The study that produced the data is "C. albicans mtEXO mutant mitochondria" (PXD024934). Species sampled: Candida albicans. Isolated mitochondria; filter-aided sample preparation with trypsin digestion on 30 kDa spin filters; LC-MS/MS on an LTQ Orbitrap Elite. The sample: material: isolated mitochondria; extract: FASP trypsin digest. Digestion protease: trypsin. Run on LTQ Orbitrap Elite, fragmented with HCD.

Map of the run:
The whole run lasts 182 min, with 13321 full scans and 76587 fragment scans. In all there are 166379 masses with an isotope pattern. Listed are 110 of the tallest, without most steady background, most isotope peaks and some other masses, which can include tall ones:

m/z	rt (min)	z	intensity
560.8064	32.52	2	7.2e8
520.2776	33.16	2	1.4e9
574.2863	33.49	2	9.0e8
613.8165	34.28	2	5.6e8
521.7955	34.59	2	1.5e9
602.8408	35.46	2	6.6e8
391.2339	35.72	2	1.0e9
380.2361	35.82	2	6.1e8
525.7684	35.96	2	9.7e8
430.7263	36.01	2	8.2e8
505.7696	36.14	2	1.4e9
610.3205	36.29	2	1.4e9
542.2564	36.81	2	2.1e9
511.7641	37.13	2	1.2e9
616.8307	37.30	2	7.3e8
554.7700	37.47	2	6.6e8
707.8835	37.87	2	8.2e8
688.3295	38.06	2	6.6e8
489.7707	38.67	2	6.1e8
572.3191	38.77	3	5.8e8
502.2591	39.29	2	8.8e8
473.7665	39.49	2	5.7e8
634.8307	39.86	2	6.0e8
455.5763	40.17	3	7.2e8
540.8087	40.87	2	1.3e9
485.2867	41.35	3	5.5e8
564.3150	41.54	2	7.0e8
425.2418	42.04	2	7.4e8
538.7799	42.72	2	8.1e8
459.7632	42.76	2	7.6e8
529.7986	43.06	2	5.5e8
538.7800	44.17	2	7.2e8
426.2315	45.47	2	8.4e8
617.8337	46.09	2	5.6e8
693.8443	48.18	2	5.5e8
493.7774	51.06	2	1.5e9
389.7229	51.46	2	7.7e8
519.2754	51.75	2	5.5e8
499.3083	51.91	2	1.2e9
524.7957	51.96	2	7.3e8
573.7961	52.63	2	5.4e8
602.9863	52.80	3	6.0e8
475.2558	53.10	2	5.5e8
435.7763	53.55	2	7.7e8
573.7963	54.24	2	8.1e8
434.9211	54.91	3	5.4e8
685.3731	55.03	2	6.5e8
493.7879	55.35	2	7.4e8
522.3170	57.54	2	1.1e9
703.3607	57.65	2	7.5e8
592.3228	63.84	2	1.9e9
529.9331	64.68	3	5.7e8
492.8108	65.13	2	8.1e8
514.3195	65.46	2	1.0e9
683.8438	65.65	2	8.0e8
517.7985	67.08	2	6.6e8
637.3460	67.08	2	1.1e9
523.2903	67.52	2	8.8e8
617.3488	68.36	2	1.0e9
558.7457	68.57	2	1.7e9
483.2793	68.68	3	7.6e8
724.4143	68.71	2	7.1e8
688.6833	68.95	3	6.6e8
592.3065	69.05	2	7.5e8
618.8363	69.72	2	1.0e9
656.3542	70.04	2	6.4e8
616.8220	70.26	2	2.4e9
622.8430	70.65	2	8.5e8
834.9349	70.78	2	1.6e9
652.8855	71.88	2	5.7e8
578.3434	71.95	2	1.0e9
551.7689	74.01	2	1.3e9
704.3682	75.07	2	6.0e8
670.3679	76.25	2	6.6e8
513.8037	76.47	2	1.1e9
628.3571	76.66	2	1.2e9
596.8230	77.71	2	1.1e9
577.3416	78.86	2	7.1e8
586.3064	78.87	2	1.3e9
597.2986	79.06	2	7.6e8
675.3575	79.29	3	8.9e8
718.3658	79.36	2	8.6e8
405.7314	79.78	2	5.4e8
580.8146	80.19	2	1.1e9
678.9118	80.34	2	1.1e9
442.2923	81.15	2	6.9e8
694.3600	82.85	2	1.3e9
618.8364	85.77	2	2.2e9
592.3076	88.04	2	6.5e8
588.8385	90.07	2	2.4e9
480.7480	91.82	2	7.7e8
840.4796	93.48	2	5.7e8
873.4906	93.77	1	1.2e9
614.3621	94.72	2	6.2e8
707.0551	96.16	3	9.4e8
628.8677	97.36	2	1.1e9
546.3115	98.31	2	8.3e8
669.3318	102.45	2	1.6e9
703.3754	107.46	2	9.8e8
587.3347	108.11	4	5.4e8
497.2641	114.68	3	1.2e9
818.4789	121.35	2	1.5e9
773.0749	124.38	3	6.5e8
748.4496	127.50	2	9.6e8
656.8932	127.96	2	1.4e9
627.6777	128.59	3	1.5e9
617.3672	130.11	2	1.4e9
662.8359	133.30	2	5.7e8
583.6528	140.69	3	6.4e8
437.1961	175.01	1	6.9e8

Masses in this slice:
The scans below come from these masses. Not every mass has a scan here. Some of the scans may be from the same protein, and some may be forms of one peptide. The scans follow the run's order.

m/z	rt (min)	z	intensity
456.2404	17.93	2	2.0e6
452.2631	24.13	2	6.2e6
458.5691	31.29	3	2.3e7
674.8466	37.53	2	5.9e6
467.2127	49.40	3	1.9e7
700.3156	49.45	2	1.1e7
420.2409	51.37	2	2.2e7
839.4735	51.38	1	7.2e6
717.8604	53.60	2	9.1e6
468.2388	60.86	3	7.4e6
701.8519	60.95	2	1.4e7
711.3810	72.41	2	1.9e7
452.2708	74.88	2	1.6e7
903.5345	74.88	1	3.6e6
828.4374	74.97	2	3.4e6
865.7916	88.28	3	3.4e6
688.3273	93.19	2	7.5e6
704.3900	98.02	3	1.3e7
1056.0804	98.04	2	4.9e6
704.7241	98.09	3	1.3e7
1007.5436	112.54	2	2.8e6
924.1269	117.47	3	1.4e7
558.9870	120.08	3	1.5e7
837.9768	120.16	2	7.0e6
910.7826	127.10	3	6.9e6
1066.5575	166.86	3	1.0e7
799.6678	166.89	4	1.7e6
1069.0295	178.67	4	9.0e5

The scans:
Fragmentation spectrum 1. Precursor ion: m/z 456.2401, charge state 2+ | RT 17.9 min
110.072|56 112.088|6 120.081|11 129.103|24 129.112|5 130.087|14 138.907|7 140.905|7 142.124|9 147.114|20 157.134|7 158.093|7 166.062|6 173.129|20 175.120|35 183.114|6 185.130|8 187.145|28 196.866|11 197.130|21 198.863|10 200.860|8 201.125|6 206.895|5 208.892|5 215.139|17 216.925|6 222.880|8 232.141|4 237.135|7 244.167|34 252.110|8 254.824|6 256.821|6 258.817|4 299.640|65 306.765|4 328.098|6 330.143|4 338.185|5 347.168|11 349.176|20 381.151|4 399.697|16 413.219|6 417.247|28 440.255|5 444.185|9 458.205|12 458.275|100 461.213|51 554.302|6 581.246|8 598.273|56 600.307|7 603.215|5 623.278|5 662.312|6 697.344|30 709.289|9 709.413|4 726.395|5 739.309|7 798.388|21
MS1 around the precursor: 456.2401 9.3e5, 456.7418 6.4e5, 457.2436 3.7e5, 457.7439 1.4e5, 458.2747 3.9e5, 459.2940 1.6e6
Best candidate: ITVHNGDR 0.99
Source protein: Large ribosomal subunit protein uL6 (RPL9B, Q5AEN2)
Assigned peaks:
immonium H 110.072
immonium R-NH3 112.088
y1-NH3+ 158.093
TV-CO internal 173.129
y1+ 175.120
TV-H2O internal 183.114
a2+ 187.145
b2-H2O+ 197.130
TV internal 201.125
b2+ 215.139
VH internal 237.135
HN internal 252.110
y5++ 299.640
y3-NH3+ 330.143
TVH internal 338.185
y3+ 347.168
y6++ 349.176
y7++ 399.697
y4-NH3+ 444.185
y4+ 461.213
y5-NH3+ 581.246
y5+ 598.273
y6+ 697.344
y7+ 798.388

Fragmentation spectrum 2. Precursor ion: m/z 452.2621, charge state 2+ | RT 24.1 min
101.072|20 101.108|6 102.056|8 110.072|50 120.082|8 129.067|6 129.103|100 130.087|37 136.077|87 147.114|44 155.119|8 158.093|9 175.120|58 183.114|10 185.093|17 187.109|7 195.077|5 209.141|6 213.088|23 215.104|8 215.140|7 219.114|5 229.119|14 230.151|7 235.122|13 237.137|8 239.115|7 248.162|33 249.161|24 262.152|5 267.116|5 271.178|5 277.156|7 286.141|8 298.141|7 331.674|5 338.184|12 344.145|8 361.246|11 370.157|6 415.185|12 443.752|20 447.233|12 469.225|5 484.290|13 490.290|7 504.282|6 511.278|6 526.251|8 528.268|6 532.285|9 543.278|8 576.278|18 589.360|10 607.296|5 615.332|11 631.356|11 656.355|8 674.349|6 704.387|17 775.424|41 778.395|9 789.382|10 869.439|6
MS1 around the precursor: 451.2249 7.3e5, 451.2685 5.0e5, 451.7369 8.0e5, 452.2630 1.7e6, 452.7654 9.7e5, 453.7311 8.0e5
Best candidate: KADVELTK 0.99
Source protein: Small ribosomal subunit protein uS13 (RPS18, A0A1D8PQQ5)
Assigned peaks:
a1+ 101.108
immonium E 102.056
y1-H2O+ 129.103
y1-NH3+ 130.087
y1+ 147.114
b2-NH3+ 183.114
y2-H2O+ 230.151
y4-NH3++ 237.137
y2+ 248.162
ADV internal 286.141
b3-NH3+ 298.141
DVE internal 344.145
y3+ 361.246
ADVE internal 415.185
prec-NH3++ 443.752
y4+ 490.290
b5-NH3+ 526.251
b5+ 543.278
y5+ 589.360
y6+ 704.387
y7+ 775.424

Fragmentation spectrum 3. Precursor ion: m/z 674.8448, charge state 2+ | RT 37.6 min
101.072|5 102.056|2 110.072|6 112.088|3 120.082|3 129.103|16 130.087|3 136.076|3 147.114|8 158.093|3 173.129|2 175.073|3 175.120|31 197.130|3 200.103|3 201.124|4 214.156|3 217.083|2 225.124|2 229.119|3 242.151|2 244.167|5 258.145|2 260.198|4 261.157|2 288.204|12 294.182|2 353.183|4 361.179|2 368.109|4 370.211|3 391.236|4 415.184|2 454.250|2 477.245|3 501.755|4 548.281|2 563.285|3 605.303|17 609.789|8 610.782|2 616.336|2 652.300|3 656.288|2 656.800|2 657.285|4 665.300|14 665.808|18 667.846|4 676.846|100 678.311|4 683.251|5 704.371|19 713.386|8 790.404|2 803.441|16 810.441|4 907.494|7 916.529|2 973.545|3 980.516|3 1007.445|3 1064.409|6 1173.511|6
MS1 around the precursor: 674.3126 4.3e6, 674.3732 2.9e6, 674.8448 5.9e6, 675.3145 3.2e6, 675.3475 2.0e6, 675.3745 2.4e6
Best candidate: SSSNGLVVGAGGTSR 0.99
Source protein: Pentafunctional AROM polypeptide (ARO1, Q5AME2)
Assigned peaks:
immonium R-NH3 112.088
y1-NH3+ 158.093
b2+ 175.073
y1+ 175.120
y5+ 477.245
y6+ 548.281
y7+ 605.303
y8+ 704.371
y9+ 803.441
y10+ 916.529
y11+ 973.545

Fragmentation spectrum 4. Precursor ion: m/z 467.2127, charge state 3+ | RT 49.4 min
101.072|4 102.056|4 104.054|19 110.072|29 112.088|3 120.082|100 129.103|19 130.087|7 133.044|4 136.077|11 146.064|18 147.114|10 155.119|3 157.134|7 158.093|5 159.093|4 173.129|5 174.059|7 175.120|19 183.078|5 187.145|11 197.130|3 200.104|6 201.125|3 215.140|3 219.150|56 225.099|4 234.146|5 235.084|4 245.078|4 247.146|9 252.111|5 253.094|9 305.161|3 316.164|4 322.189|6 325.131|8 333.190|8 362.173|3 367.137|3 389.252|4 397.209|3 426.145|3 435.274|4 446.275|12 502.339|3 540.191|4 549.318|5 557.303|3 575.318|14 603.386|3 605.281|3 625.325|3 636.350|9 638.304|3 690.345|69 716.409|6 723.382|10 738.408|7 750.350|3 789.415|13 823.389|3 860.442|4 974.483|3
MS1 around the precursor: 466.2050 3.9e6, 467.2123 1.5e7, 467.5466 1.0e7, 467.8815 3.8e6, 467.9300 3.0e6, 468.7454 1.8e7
Best candidate: (+42.01)-MDHNHSSNLFR 0.99
Source protein: Vacuolar protein sorting-associated protein 68 (CAALFM_C602180WA, A0A1D8PPU3)
Assigned peaks:
immonium M 104.054
immonium H 110.072
immonium R-NH3 112.088
immonium F 120.082
a1+ 146.064
y1-NH3+ 158.093
b1+ 174.059
y1+ 175.120
y2-NH3+ 305.161
y2+ 322.189
DHN internal 367.137
b3+ 426.145
y3+ 435.274
b4+ 540.191
y4+ 549.318
y10-NH3++ 605.281
y5+ 636.350
y6+ 723.382
y7+ 860.442
y8+ 974.483

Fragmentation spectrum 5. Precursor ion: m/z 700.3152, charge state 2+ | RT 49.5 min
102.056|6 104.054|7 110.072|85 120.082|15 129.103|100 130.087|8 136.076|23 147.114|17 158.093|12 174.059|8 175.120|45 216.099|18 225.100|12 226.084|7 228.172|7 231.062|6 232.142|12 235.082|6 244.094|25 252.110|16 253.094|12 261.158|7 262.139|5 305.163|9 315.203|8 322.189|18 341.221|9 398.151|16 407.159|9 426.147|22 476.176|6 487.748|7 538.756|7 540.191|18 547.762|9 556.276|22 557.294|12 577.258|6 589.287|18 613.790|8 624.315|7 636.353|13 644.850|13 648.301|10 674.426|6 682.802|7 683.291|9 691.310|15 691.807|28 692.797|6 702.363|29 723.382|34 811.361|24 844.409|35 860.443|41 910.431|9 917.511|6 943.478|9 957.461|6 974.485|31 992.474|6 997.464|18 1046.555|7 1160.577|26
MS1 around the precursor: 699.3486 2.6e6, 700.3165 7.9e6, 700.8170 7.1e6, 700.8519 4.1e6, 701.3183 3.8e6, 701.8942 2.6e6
Same neutral mass as scan 4, at another charge and at about the same time. Recurring here: scan 4's b3+, b4+, y1+, y2+, y5+, y6+, y7+ and y8+.
Best candidate: (+42.01)-MDHNHSSNLFR 0.99
Source protein: Vacuolar protein sorting-associated protein 68 (CAALFM_C602180WA, A0A1D8PPU3)
Assigned peaks:
immonium M 104.054
immonium H 110.072
immonium F 120.082
y1-NH3+ 158.093
b1+ 174.059
y1+ 175.120
HS internal 225.100
HN internal 252.110
DH internal 253.094
y2-NH3+ 305.163
y2+ 322.189
a3+ 398.151
b3+ 426.147
y8++ 487.748
b4+ 540.191
y9-NH3++ 547.762
y9++ 556.276
y10++ 613.790
y5+ 636.353
prec-H2O++ 691.310
prec-NH3++ 691.807
y6+ 723.382
y7+ 860.443
y8-NH3+ 957.461
y8+ 974.485

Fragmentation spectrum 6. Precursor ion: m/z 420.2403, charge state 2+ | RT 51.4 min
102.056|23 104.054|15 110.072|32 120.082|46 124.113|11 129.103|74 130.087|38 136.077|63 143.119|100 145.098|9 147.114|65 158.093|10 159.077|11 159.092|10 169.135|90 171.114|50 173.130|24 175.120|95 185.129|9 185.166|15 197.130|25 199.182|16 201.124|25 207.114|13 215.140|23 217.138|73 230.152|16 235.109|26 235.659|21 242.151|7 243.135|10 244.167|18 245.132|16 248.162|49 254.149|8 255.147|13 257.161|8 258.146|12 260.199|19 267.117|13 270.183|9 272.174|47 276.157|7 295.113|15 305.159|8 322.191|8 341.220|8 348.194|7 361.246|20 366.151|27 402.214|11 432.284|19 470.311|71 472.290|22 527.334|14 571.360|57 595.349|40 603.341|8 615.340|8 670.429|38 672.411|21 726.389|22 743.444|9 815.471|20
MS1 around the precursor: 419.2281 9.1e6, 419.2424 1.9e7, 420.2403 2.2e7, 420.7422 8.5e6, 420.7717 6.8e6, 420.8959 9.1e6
Best candidate: IMYALTK 0.99
Source protein: Small ribosomal subunit protein uS13 (RPS18, A0A1D8PQQ5)
Assigned peaks:
immonium M 104.054
y1-H2O+ 129.103
y1-NH3+ 130.087
immonium Y 136.077
y1+ 147.114
a2+ 217.138
y2-H2O+ 230.152
b2+ 245.132
y2+ 248.162
YAL internal 348.194
y3+ 361.246
MYA internal 366.151
y4+ 432.284
y5+ 595.349
y6+ 726.389

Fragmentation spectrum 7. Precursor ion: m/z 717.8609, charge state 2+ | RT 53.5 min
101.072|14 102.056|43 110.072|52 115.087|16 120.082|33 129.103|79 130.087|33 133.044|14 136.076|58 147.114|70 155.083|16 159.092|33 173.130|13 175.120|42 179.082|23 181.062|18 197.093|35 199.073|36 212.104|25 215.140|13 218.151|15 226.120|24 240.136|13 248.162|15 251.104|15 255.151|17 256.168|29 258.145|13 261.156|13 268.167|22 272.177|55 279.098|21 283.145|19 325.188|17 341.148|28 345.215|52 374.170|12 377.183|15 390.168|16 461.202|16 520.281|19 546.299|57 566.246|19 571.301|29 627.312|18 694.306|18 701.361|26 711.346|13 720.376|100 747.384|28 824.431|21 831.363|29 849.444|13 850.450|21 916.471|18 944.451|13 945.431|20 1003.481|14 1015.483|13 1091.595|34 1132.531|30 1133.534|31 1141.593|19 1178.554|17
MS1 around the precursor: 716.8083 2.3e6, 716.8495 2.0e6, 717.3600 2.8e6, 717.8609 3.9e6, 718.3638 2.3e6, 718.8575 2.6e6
Best candidate: AAIYALHQMGC(+57.02)AK via the M+1 peak 0.99
Source protein: Pentafunctional AROM polypeptide (ARO1, Q5AME2)
Assigned peaks:
immonium Q 101.072
immonium H 110.072
a2+ 115.087
y1-H2O+ 129.103
y1-NH3+ 130.087
immonium C(cam) 133.044
immonium Y 136.076
y1+ 147.114
y2+ 218.151
b3+ 256.168
y5+ 566.246
y6+ 694.306
y7+ 831.363
y8+ 944.451
y9+ 1015.483
y10+ 1178.554

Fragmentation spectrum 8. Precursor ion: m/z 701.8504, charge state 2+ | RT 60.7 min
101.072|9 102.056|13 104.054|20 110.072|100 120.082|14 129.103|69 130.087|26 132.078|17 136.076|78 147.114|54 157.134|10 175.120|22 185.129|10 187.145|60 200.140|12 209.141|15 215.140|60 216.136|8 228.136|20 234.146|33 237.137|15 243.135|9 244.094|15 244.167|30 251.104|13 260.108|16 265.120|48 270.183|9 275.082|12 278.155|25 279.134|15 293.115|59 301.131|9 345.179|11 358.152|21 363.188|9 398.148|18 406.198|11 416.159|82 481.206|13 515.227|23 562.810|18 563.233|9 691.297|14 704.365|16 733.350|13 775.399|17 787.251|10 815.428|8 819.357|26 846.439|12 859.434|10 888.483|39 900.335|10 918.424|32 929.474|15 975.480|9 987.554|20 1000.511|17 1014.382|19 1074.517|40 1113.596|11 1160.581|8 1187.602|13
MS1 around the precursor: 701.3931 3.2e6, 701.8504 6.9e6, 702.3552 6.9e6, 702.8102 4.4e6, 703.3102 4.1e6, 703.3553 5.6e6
Best candidate: DYHVLANNLESK 0.90
Source protein: Small ribosomal subunit protein uS13 (RPS18, A0A1D8PQQ5)
Assigned peaks:
immonium E 102.056
immonium H 110.072
y1-H2O+ 129.103
y1-NH3+ 130.087
immonium Y 136.076
y1+ 147.114
y2-H2O+ 216.136
y2+ 234.146
a2+ 251.104
y3-H2O+ 345.179
y3+ 363.188
b3-H2O+ 398.148
b3+ 416.159
b4+ 515.227
y10++ 562.810
y6+ 704.365
y7+ 775.399
y8+ 888.483
y9+ 987.554
Likely also present: TLIGVVQQNC(+57.02)NR [z=2] - y1+ 175.120, b2+ 215.140, y5+ 691.297, y6+ 819.357, y7+ 918.424, y9+ 1074.517, y10+ 1187.602

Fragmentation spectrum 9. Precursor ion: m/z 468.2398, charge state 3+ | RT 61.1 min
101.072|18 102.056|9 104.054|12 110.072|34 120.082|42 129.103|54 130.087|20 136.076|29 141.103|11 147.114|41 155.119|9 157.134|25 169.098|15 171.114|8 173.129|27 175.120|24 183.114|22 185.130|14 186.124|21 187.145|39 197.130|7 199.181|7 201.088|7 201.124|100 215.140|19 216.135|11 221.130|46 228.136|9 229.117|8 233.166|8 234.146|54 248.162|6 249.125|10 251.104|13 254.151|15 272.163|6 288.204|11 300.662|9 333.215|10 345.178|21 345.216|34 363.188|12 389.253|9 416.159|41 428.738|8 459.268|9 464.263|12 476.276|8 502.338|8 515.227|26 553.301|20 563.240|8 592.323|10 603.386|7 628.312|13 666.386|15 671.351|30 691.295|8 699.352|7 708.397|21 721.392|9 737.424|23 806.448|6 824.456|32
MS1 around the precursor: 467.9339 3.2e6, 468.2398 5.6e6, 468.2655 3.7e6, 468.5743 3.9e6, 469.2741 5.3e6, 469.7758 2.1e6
The same neutral mass as scan 8, in a different charge state and at about the same time. Shared peaks include scan 8's b3+, b4+, y1+, y2+ and y3+.
Best candidate: DYHVLANNLESK 0.99
Source protein: Small ribosomal subunit protein uS13 (RPS18, A0A1D8PQQ5)
Assigned peaks:
immonium E 102.056
immonium H 110.072
y1-H2O+ 129.103
y1-NH3+ 130.087
immonium Y 136.076
y1+ 147.114
y2-H2O+ 216.135
y2+ 234.146
a2+ 251.104
y3-H2O+ 345.178
y3+ 363.188
b3+ 416.159
y4+ 476.276
b4+ 515.227
b5+ 628.312
a6+ 671.351
b6+ 699.352

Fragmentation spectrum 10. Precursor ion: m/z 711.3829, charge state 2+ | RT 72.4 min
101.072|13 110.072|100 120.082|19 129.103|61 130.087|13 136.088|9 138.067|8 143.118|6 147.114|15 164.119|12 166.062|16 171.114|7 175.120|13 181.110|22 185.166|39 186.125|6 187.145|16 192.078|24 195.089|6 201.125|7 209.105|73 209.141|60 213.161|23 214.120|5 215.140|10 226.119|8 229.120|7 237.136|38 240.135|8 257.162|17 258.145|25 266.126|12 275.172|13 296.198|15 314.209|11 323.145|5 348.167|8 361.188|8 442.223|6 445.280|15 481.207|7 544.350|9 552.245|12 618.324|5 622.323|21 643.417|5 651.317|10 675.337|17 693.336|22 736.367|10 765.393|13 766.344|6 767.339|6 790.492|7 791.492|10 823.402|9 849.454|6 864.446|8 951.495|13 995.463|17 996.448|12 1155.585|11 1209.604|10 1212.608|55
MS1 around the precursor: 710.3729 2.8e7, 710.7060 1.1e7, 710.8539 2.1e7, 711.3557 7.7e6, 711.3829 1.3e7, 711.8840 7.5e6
Best candidate: IVTIMQNPTNYK 0.99
Source protein: Small ribosomal subunit protein uS13 (RPS18, A0A1D8PQQ5)
Assigned peaks:
immonium Q 101.072
y1-H2O+ 129.103
y1-NH3+ 130.087
y1+ 147.114
a2+ 185.166
b2+ 213.161
b3-H2O+ 296.198
b3+ 314.209
y5+ 622.323
y6+ 736.367
y8+ 995.463
y10+ 1209.604

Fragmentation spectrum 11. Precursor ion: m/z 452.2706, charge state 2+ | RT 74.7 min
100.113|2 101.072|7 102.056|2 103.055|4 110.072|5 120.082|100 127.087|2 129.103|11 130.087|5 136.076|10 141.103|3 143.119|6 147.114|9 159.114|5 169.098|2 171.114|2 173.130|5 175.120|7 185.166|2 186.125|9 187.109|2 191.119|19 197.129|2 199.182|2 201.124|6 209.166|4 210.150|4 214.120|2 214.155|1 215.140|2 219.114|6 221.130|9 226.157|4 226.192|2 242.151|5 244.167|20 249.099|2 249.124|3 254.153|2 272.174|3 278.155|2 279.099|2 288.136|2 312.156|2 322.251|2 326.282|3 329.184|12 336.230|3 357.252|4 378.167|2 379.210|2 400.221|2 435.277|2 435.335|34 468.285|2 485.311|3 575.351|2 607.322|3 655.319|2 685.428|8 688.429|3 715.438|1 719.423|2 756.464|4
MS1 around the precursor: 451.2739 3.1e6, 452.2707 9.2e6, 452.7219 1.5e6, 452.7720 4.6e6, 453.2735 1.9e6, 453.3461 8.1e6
Best candidate: FASIQLPK 0.99
Source protein: Vacuolar protein sorting-associated protein 68 (CAALFM_C602180WA, A0A1D8PPU3)
Assigned peaks:
immonium Q 101.072
immonium F 120.082
y1-H2O+ 129.103
y1-NH3+ 130.087
y1+ 147.114
SI-CO internal 173.130
a2+ 191.119
SI internal 201.124
IQ-CO internal 214.155
b2+ 219.114
y2-H2O+ 226.157
IQ internal 242.151
y2+ 244.167
b3-H2O+ 288.136
SIQ internal 329.184
y3+ 357.252
ASIQ internal 400.221
y4-NH3+ 468.285
y4+ 485.311
y6+ 685.428
y7+ 756.464

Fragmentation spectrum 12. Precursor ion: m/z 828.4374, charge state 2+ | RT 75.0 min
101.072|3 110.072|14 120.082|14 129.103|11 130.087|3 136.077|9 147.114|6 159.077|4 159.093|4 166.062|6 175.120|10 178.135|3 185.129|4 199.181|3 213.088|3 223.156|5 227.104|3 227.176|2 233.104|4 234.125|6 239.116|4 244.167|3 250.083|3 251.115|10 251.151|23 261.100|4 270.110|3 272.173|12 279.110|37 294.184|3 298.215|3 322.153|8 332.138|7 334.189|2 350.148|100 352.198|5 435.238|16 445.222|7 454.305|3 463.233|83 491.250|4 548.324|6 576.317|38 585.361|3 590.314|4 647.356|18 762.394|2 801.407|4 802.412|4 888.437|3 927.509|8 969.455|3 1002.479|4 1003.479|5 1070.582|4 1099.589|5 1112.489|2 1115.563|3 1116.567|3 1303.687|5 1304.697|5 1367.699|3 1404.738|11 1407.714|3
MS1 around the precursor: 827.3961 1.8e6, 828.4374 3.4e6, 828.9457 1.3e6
Best candidate: LHTGFTAPYEIIHR via the M+1 peak 0.40
Source protein: Pentafunctional AROM polypeptide (ARO1, Q5AME2), if the peptide is right
Assigned peaks:
immonium H 110.072
immonium F 120.082
immonium Y 136.077
y1+ 175.120
a2+ 223.156
b2+ 251.151
b3-H2O+ 334.189
b3+ 352.198
y13-H2O++ 762.394
y7+ 927.509
y9+ 1099.589
y11+ 1303.687
y11+ 13C 1304.697
y12+ 1404.738

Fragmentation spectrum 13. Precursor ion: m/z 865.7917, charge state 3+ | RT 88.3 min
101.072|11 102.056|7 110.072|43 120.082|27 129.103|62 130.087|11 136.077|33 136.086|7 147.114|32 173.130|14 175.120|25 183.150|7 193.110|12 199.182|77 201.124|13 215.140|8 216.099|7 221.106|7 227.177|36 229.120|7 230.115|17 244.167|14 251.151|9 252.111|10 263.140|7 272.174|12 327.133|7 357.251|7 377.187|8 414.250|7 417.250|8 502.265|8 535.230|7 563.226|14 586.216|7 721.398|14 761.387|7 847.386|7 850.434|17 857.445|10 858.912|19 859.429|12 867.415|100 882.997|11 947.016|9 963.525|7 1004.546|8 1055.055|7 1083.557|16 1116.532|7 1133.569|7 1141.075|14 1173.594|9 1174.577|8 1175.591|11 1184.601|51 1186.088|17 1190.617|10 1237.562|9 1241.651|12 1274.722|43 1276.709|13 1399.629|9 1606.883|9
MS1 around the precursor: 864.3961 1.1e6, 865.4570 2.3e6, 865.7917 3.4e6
Best candidate: ILSN(+0.98)GSEQSAGFKPTLLEASYKPR via the M+1 peak 0.90
Source protein: Pentafunctional AROM polypeptide (ARO1, Q5AME2)
Assigned peaks:
immonium Q 101.072
immonium E 102.056
immonium F 120.082
immonium Y 136.077
y1+ 175.120
a2+ 199.182
SAG internal 216.099
b2+ 227.177
y2+ 272.174
y6+ 721.398
y7+ 850.434
y16++ 882.997
y17++ 947.016
y8+ 963.525
y19++ 1055.055
y20++ 1083.557
y21++ 1141.075
y22-H2O++ 1175.591
y22++ 1184.601
y11+ 1274.722
y14+ 1606.883

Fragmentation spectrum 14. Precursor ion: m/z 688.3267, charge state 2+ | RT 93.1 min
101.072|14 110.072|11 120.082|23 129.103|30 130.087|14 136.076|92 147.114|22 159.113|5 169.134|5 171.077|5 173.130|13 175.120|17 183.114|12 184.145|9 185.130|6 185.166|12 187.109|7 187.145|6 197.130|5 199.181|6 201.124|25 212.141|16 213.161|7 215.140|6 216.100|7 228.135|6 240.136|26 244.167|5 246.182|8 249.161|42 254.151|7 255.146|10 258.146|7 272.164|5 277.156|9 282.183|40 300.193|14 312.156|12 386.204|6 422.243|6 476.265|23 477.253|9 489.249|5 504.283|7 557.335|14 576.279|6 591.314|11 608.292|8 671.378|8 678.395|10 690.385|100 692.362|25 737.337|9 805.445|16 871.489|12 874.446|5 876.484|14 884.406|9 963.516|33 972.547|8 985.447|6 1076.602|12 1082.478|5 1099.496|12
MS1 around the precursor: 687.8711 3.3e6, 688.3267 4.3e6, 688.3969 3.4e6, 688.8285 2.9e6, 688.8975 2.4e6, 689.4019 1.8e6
Best candidate: YLNTFEMC(+57.02)GLK 0.99
Source protein: Octanoyltransferase (CAALFM_C103180WA, Q5AI42)
Assigned peaks:
immonium F 120.082
y1-H2O+ 129.103
y1-NH3+ 130.087
immonium Y 136.076
y1+ 147.114
a2+ 249.161
b2+ 277.156
y3-NH3+ 300.193
y4+ 477.253
y5+ 608.292
y6+ 737.337
y7+ 884.406
y8+ 985.447
y9-NH3+ 1082.478
y9+ 1099.496

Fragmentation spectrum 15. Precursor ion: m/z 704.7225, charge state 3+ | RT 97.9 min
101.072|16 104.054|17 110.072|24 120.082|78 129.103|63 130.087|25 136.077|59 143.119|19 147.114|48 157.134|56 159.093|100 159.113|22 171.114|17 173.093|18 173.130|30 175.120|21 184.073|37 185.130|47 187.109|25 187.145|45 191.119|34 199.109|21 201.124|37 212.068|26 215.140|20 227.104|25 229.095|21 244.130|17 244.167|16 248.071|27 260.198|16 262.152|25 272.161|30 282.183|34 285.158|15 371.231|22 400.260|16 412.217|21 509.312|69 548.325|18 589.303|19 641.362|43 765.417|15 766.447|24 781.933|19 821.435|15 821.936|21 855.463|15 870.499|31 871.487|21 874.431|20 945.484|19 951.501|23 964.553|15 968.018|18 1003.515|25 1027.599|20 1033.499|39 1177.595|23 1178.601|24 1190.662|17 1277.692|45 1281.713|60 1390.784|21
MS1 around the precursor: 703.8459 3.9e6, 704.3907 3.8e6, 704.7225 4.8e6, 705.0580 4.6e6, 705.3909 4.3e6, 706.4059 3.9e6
Best candidate: VSLAVSC(+57.02)IPADKPLDGEVLK via the M+1 peak 0.90
Source protein: Pentafunctional AROM polypeptide (ARO1, Q5AME2)
Assigned peaks:
y1-H2O+ 129.103
y1-NH3+ 130.087
y1+ 147.114
a2+ 159.113
b2+ 187.109
y2+ 260.198
b3-H2O+ 282.183
b4+ 371.231
y12++ 641.362
y15++ 821.435
y15++ 13C 821.936
y8+ 870.499
y12+ 1281.713

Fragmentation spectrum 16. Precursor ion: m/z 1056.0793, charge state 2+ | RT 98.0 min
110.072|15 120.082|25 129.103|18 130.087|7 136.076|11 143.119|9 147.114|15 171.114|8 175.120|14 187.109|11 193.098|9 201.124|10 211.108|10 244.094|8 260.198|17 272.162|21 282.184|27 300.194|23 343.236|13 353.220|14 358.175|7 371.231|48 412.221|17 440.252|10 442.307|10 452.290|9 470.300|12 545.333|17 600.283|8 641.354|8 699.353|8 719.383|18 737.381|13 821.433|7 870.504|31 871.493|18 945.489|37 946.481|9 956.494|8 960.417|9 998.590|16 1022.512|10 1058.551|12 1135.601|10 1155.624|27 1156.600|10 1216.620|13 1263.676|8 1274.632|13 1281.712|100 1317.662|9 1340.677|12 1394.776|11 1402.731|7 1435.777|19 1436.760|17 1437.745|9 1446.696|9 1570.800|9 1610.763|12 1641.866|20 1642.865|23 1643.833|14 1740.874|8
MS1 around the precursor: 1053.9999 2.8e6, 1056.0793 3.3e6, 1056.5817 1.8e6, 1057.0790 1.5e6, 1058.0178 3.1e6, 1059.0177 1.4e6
Best candidate: VSLAVSC(+57.02)IPADKPLDGEVLK 0.99
Source protein: Pentafunctional AROM polypeptide (ARO1, Q5AME2)
Assigned peaks:
y1-H2O+ 129.103
y1-NH3+ 130.087
AV-CO internal 143.119
y1+ 147.114
AV internal 171.114
b2+ 187.109
SL internal 201.124
y2+ 260.198
SLA internal 272.162
b3-H2O+ 282.184
b3+ 300.194
a4+ 343.236
b4-H2O+ 353.220
b4+ 371.231
PADK internal 412.221
a5+ 442.307
b5-H2O+ 452.290
b5+ 470.300
y5+ 545.333
y12++ 641.354
b7-H2O+ 699.353
y15++ 821.433
y8+ 870.504
y9+ 998.590
y12+ 1281.712
y15+ 1641.866
y15+ 13C 1642.865

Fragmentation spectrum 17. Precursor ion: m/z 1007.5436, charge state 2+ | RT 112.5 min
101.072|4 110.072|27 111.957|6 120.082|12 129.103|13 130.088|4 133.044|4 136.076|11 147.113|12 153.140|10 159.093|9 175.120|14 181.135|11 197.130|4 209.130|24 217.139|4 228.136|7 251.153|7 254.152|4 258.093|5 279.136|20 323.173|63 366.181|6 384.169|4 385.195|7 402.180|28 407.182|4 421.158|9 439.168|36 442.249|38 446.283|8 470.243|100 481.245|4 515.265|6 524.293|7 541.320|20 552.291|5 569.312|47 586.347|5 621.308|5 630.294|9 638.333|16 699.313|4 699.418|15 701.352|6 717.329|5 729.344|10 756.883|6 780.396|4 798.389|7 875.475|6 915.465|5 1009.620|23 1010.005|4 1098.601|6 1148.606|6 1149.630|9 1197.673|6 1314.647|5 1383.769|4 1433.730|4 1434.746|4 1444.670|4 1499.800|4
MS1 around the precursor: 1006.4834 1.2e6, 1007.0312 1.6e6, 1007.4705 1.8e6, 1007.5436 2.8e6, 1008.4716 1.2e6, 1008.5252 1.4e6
Best candidate: TYHLDSVVGVENPGVWIK via the M+1 peak 0.90
Source protein: Octanoyltransferase (CAALFM_C103180WA, Q5AI42)
Assigned peaks:
immonium H 110.072
y1-H2O+ 129.103
y1-NH3+ 130.088
immonium Y 136.076
y1+ 147.113
immonium W 159.093
PGV internal 254.152
HLD internal 366.181
b3-H2O+ 384.169
b3+ 402.180
y3+ 446.283
b4+ 515.265
b5+ 630.294
b6-H2O+ 699.313
y6+ 699.418
b6+ 717.329
b7-H2O+ 798.389
b8+ 915.465
y10+ 1098.601
y11+ 1197.673
b12+ 1314.647
y13+ 1383.769

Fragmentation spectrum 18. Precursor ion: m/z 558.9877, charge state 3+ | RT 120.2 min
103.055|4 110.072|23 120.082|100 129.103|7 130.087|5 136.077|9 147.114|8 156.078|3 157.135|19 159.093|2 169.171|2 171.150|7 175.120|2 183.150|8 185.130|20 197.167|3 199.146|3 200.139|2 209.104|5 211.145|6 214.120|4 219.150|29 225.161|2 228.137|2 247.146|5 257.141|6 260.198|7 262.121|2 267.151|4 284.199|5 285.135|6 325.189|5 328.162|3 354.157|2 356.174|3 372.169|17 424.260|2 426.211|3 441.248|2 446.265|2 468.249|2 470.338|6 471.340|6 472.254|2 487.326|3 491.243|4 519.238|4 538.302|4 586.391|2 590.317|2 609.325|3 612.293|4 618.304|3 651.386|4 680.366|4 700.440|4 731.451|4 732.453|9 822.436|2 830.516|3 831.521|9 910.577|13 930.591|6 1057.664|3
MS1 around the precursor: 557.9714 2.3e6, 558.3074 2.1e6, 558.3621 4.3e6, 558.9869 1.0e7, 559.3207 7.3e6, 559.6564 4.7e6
Best candidate: FVYAHFPINVNIIK 0.99
Source protein: Large ribosomal subunit protein uL6 (RPL9B, Q5AEN2)
Assigned peaks:
immonium H 110.072
immonium F 120.082
y1-H2O+ 129.103
y1-NH3+ 130.087
immonium Y 136.077
y1+ 147.114
PI-CO internal 183.150
IN-CO internal 200.139
AH internal 209.104
PI internal 211.145
NV internal 214.120
a2+ 219.150
IN internal 228.137
b2+ 247.146
HF-CO internal 257.141
y2+ 260.198
HF internal 285.135
PIN internal 325.189
NVN internal 328.162
AHF internal 356.174
YAH internal 372.169
PINV internal 424.260
INVN internal 441.248
FPIN internal 472.254
y4+ 487.326
YAHF internal 519.238
PINVN internal 538.302
y5+ 586.391
b5+ 618.304
PINVNI internal 651.386
y6+ 700.440
y8+ 910.577

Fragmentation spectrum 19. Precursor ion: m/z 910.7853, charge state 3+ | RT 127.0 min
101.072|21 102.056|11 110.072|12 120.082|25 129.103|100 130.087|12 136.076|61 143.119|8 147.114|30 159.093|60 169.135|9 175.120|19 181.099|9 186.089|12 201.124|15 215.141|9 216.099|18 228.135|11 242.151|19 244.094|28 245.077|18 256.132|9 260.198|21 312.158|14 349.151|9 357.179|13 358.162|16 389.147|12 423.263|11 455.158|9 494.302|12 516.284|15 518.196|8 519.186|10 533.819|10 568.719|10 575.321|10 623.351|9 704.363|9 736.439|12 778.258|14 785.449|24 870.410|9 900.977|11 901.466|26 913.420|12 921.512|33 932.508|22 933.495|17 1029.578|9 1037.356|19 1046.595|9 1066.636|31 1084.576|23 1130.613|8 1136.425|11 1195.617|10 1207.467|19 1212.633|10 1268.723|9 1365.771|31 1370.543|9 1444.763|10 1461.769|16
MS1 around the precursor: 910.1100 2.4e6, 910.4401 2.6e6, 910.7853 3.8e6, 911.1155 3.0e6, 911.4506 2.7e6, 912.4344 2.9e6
Best candidate: DELIVSGNSLEAVSQNAADIQQIC(+57.02)R 0.30
Source protein: Large ribosomal subunit protein uL6 (RPL9B, Q5AEN2), if the peptide is right
Assigned peaks:
immonium Q 101.072
immonium E 102.056
y1+ 175.120
b2+ 245.077
b3+ 358.162
y5+ 704.363

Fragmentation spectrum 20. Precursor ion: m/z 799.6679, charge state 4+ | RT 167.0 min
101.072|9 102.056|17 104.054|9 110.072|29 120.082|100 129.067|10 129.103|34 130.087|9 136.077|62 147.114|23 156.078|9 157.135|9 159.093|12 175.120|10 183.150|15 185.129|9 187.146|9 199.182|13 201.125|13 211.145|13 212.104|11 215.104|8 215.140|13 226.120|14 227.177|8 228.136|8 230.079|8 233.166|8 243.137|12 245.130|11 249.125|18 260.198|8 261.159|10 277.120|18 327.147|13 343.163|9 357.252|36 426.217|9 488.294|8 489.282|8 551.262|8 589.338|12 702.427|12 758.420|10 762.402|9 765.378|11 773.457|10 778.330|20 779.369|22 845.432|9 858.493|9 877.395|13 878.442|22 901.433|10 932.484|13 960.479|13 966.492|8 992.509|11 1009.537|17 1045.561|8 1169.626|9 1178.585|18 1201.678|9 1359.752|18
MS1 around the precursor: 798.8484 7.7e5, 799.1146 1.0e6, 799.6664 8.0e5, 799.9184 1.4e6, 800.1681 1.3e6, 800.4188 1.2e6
Best candidate: FEATDVDVVYDNLINKPDFGGLAITMPLK 0.90
Source protein: Pentafunctional AROM polypeptide (ARO1, Q5AME2)
Assigned peaks:
immonium E 102.056
immonium M 104.054
immonium F 120.082
y1-H2O+ 129.103
y1-NH3+ 130.087
immonium Y 136.077
y1+ 147.114
GGL internal 228.136
a2+ 249.125
y2+ 260.198
b2+ 277.120
DNL internal 343.163
y3+ 357.252
y4+ 488.294
y5+ 589.338
y6+ 702.427
y7+ 773.457
b7+ 778.330
b8+ 877.395
y13+ 1359.752

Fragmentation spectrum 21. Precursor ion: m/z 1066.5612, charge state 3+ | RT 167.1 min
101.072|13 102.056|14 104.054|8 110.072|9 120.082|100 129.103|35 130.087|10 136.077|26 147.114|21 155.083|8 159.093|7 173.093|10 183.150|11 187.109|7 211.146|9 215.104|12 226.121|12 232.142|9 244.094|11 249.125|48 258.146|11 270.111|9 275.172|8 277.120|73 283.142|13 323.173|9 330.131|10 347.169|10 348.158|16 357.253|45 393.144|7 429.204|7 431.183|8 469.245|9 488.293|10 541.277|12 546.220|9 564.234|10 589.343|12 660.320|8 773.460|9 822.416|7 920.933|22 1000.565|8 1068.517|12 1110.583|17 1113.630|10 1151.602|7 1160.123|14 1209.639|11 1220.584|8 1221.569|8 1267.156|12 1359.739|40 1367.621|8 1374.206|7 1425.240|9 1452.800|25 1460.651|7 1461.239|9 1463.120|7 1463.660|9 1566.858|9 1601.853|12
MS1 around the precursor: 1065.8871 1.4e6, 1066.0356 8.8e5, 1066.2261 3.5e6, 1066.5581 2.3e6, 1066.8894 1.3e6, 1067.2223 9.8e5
Best candidate: FEATDVDVVYDNLINKPDFGGLAITMPLK via the M+2 peak 0.99
Source protein: Pentafunctional AROM polypeptide (ARO1, Q5AME2)
Assigned peaks:
immonium E 102.056
immonium M 104.054
immonium F 120.082
y1-H2O+ 129.103
y1-NH3+ 130.087
immonium Y 136.077
y1+ 147.114
AT-H2O internal 155.083
AT internal 173.093
PL-CO internal 183.150
DV-CO internal 187.109
PL internal 211.146
DV internal 215.104
a2+ 249.125
b2+ 277.120
DVD internal 330.131
b3+ 348.158
y3+ 357.253
YDN internal 393.144
y4+ 488.293
b5-H2O+ 546.220
b5+ 564.234
y5+ 589.343
y7+ 773.460
y20++ 1110.583
y21-NH3++ 1151.602
y21++ 1160.123
y22++ 1209.639
y23++ 1267.156
y13+ 1359.739
y25++ 1374.206
b13-H2O+ 1463.660
y15+ 1601.853

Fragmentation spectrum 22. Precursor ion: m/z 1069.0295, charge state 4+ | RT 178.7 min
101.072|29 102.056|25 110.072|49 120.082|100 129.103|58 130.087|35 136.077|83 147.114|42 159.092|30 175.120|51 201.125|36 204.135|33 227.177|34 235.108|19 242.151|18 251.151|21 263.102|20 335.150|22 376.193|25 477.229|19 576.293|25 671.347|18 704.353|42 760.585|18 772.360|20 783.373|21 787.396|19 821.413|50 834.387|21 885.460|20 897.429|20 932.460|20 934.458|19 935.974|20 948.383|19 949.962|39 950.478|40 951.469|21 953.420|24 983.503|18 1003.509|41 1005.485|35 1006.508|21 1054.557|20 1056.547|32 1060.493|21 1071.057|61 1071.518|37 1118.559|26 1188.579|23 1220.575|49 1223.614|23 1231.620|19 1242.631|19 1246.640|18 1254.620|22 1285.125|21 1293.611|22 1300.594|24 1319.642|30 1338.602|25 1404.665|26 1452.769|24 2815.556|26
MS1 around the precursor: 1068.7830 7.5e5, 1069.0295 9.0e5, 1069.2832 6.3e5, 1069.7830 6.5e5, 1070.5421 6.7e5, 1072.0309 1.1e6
Best candidate: IHEGVTMEISSTQKDELIVSGNSLEAVSQ(+0.98)NAADIQQIC(+57.02)R via the M+1 peak 0.65; IHEGVTMEISSTQKDELIVSGN(+0.98)SLEAVSQNAADIQQIC(+57.02)R via the M+1 peak 0.15; IHEGVTMEISSTQKDELIVSGNSLEAVSQN(+0.98)AADIQQIC(+57.02)R via the M+1 peak 0.05
Source protein: Large ribosomal subunit protein uL6 (RPL9B, Q5AEN2)
Assigned peaks (best match):
immonium Q 101.072
immonium E 102.056
immonium H 110.072
y1+ 175.120
b2+ 251.151
y2+ 335.150
y4+ 576.293
b18+++ 671.347
y5+ 704.353
b8+ 897.429
y7+ 932.460
b17++ 949.962
y8+ 1003.509
b18++ 1006.508
y10+ 1188.579
b24++ 1285.125
y11-NH3+ 1300.594
y12+ 1404.665

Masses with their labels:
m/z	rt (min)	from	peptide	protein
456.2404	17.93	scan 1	ITVHNGDR	RPL9B
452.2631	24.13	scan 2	KADVELTK	RPS18
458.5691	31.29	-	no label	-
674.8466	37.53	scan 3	SSSNGLVVGAGGTSR	ARO1
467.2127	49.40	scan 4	(+42.01)-MDHNHSSNLFR	Vacuolar protein sorting-associated protein 68 (A0A1D8PPU3)
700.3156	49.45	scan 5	(+42.01)-MDHNHSSNLFR	Vacuolar protein sorting-associated protein 68 (A0A1D8PPU3)
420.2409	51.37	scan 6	IMYALTK	RPS18
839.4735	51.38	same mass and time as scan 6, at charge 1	IMYALTK	RPS18
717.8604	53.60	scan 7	AAIYALHQMGC(+57.02)AK via the M+1 peak	ARO1
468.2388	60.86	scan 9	DYHVLANNLESK	RPS18
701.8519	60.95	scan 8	DYHVLANNLESK	RPS18
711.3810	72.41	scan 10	IVTIMQNPTNYK	RPS18
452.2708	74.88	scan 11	FASIQLPK	Vacuolar protein sorting-associated protein 68 (A0A1D8PPU3)
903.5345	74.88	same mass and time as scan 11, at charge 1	FASIQLPK	Vacuolar protein sorting-associated protein 68 (A0A1D8PPU3)
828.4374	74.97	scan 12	LHTGFTAPYEIIHR via the M+1 peak (only a guess)	ARO1, if the peptide is right
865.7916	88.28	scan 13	ILSN(+0.98)GSEQSAGFKPTLLEASYKPR via the M+1 peak	ARO1
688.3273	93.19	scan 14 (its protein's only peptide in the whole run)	YLNTFEMC(+57.02)GLK	Octanoyltransferase (Q5AI42) (rests on one peptide)
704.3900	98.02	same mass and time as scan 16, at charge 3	VSLAVSC(+57.02)IPADKPLDGEVLK	ARO1
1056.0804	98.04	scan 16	VSLAVSC(+57.02)IPADKPLDGEVLK	ARO1
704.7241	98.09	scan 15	VSLAVSC(+57.02)IPADKPLDGEVLK via the M+1 peak	ARO1
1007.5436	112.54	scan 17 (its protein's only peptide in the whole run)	TYHLDSVVGVENPGVWIK via the M+1 peak	Octanoyltransferase (Q5AI42) (rests on one peptide)
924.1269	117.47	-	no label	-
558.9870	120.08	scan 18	FVYAHFPINVNIIK	RPL9B
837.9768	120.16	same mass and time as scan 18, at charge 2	FVYAHFPINVNIIK	RPL9B
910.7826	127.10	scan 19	DELIVSGNSLEAVSQNAADIQQIC(+57.02)R (only a guess)	RPL9B, if the peptide is right
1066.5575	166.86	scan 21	FEATDVDVVYDNLINKPDFGGLAITMPLK via the M+2 peak	ARO1
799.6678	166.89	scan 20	FEATDVDVVYDNLINKPDFGGLAITMPLK	ARO1
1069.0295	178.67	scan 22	IHEGVTMEISSTQKDELIVSGNSLEAVSQ(+0.98)NAADIQQIC(+57.02)R via the M+1 peak (uncertain)	RPL9B

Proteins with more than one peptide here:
- Scans 1, 18 and 22: 3 peptides of Large ribosomal subunit protein uL6 (RPL9B, Q5AEN2). These scans cover residues 55-62, 92-105 and 128-166 of its 191 residues. Scan 19 may belong here too.
- Scans 2, 6, 8, 9 and 10: 4 peptides of Small ribosomal subunit protein uS13 (RPS18, A0A1D8PQQ5). These scans cover residues 28-34, 49-56, 69-80 and 97-108 of its 145 residues.
- Scans 3, 7, 13, 15, 16, 20 and 21: 5 peptides of Pentafunctional AROM polypeptide (ARO1, Q5AME2). These scans cover residues 1306-1334, 1387-1414, 1453-1472 and 1477-1500 of its 1551 residues. Scan 12 may belong here too.
- Scans 4, 5 and 11: 2 peptides of Vacuolar protein sorting-associated protein 68 (CAALFM_C602180WA, A0A1D8PPU3). These scans cover residues 1-19 of its 181 residues.
- Scans 14 and 17: 2 peptides of Octanoyltransferase (CAALFM_C103180WA, Q5AI42). These scans cover residues 174-191 and 230-240 of its 287 residues.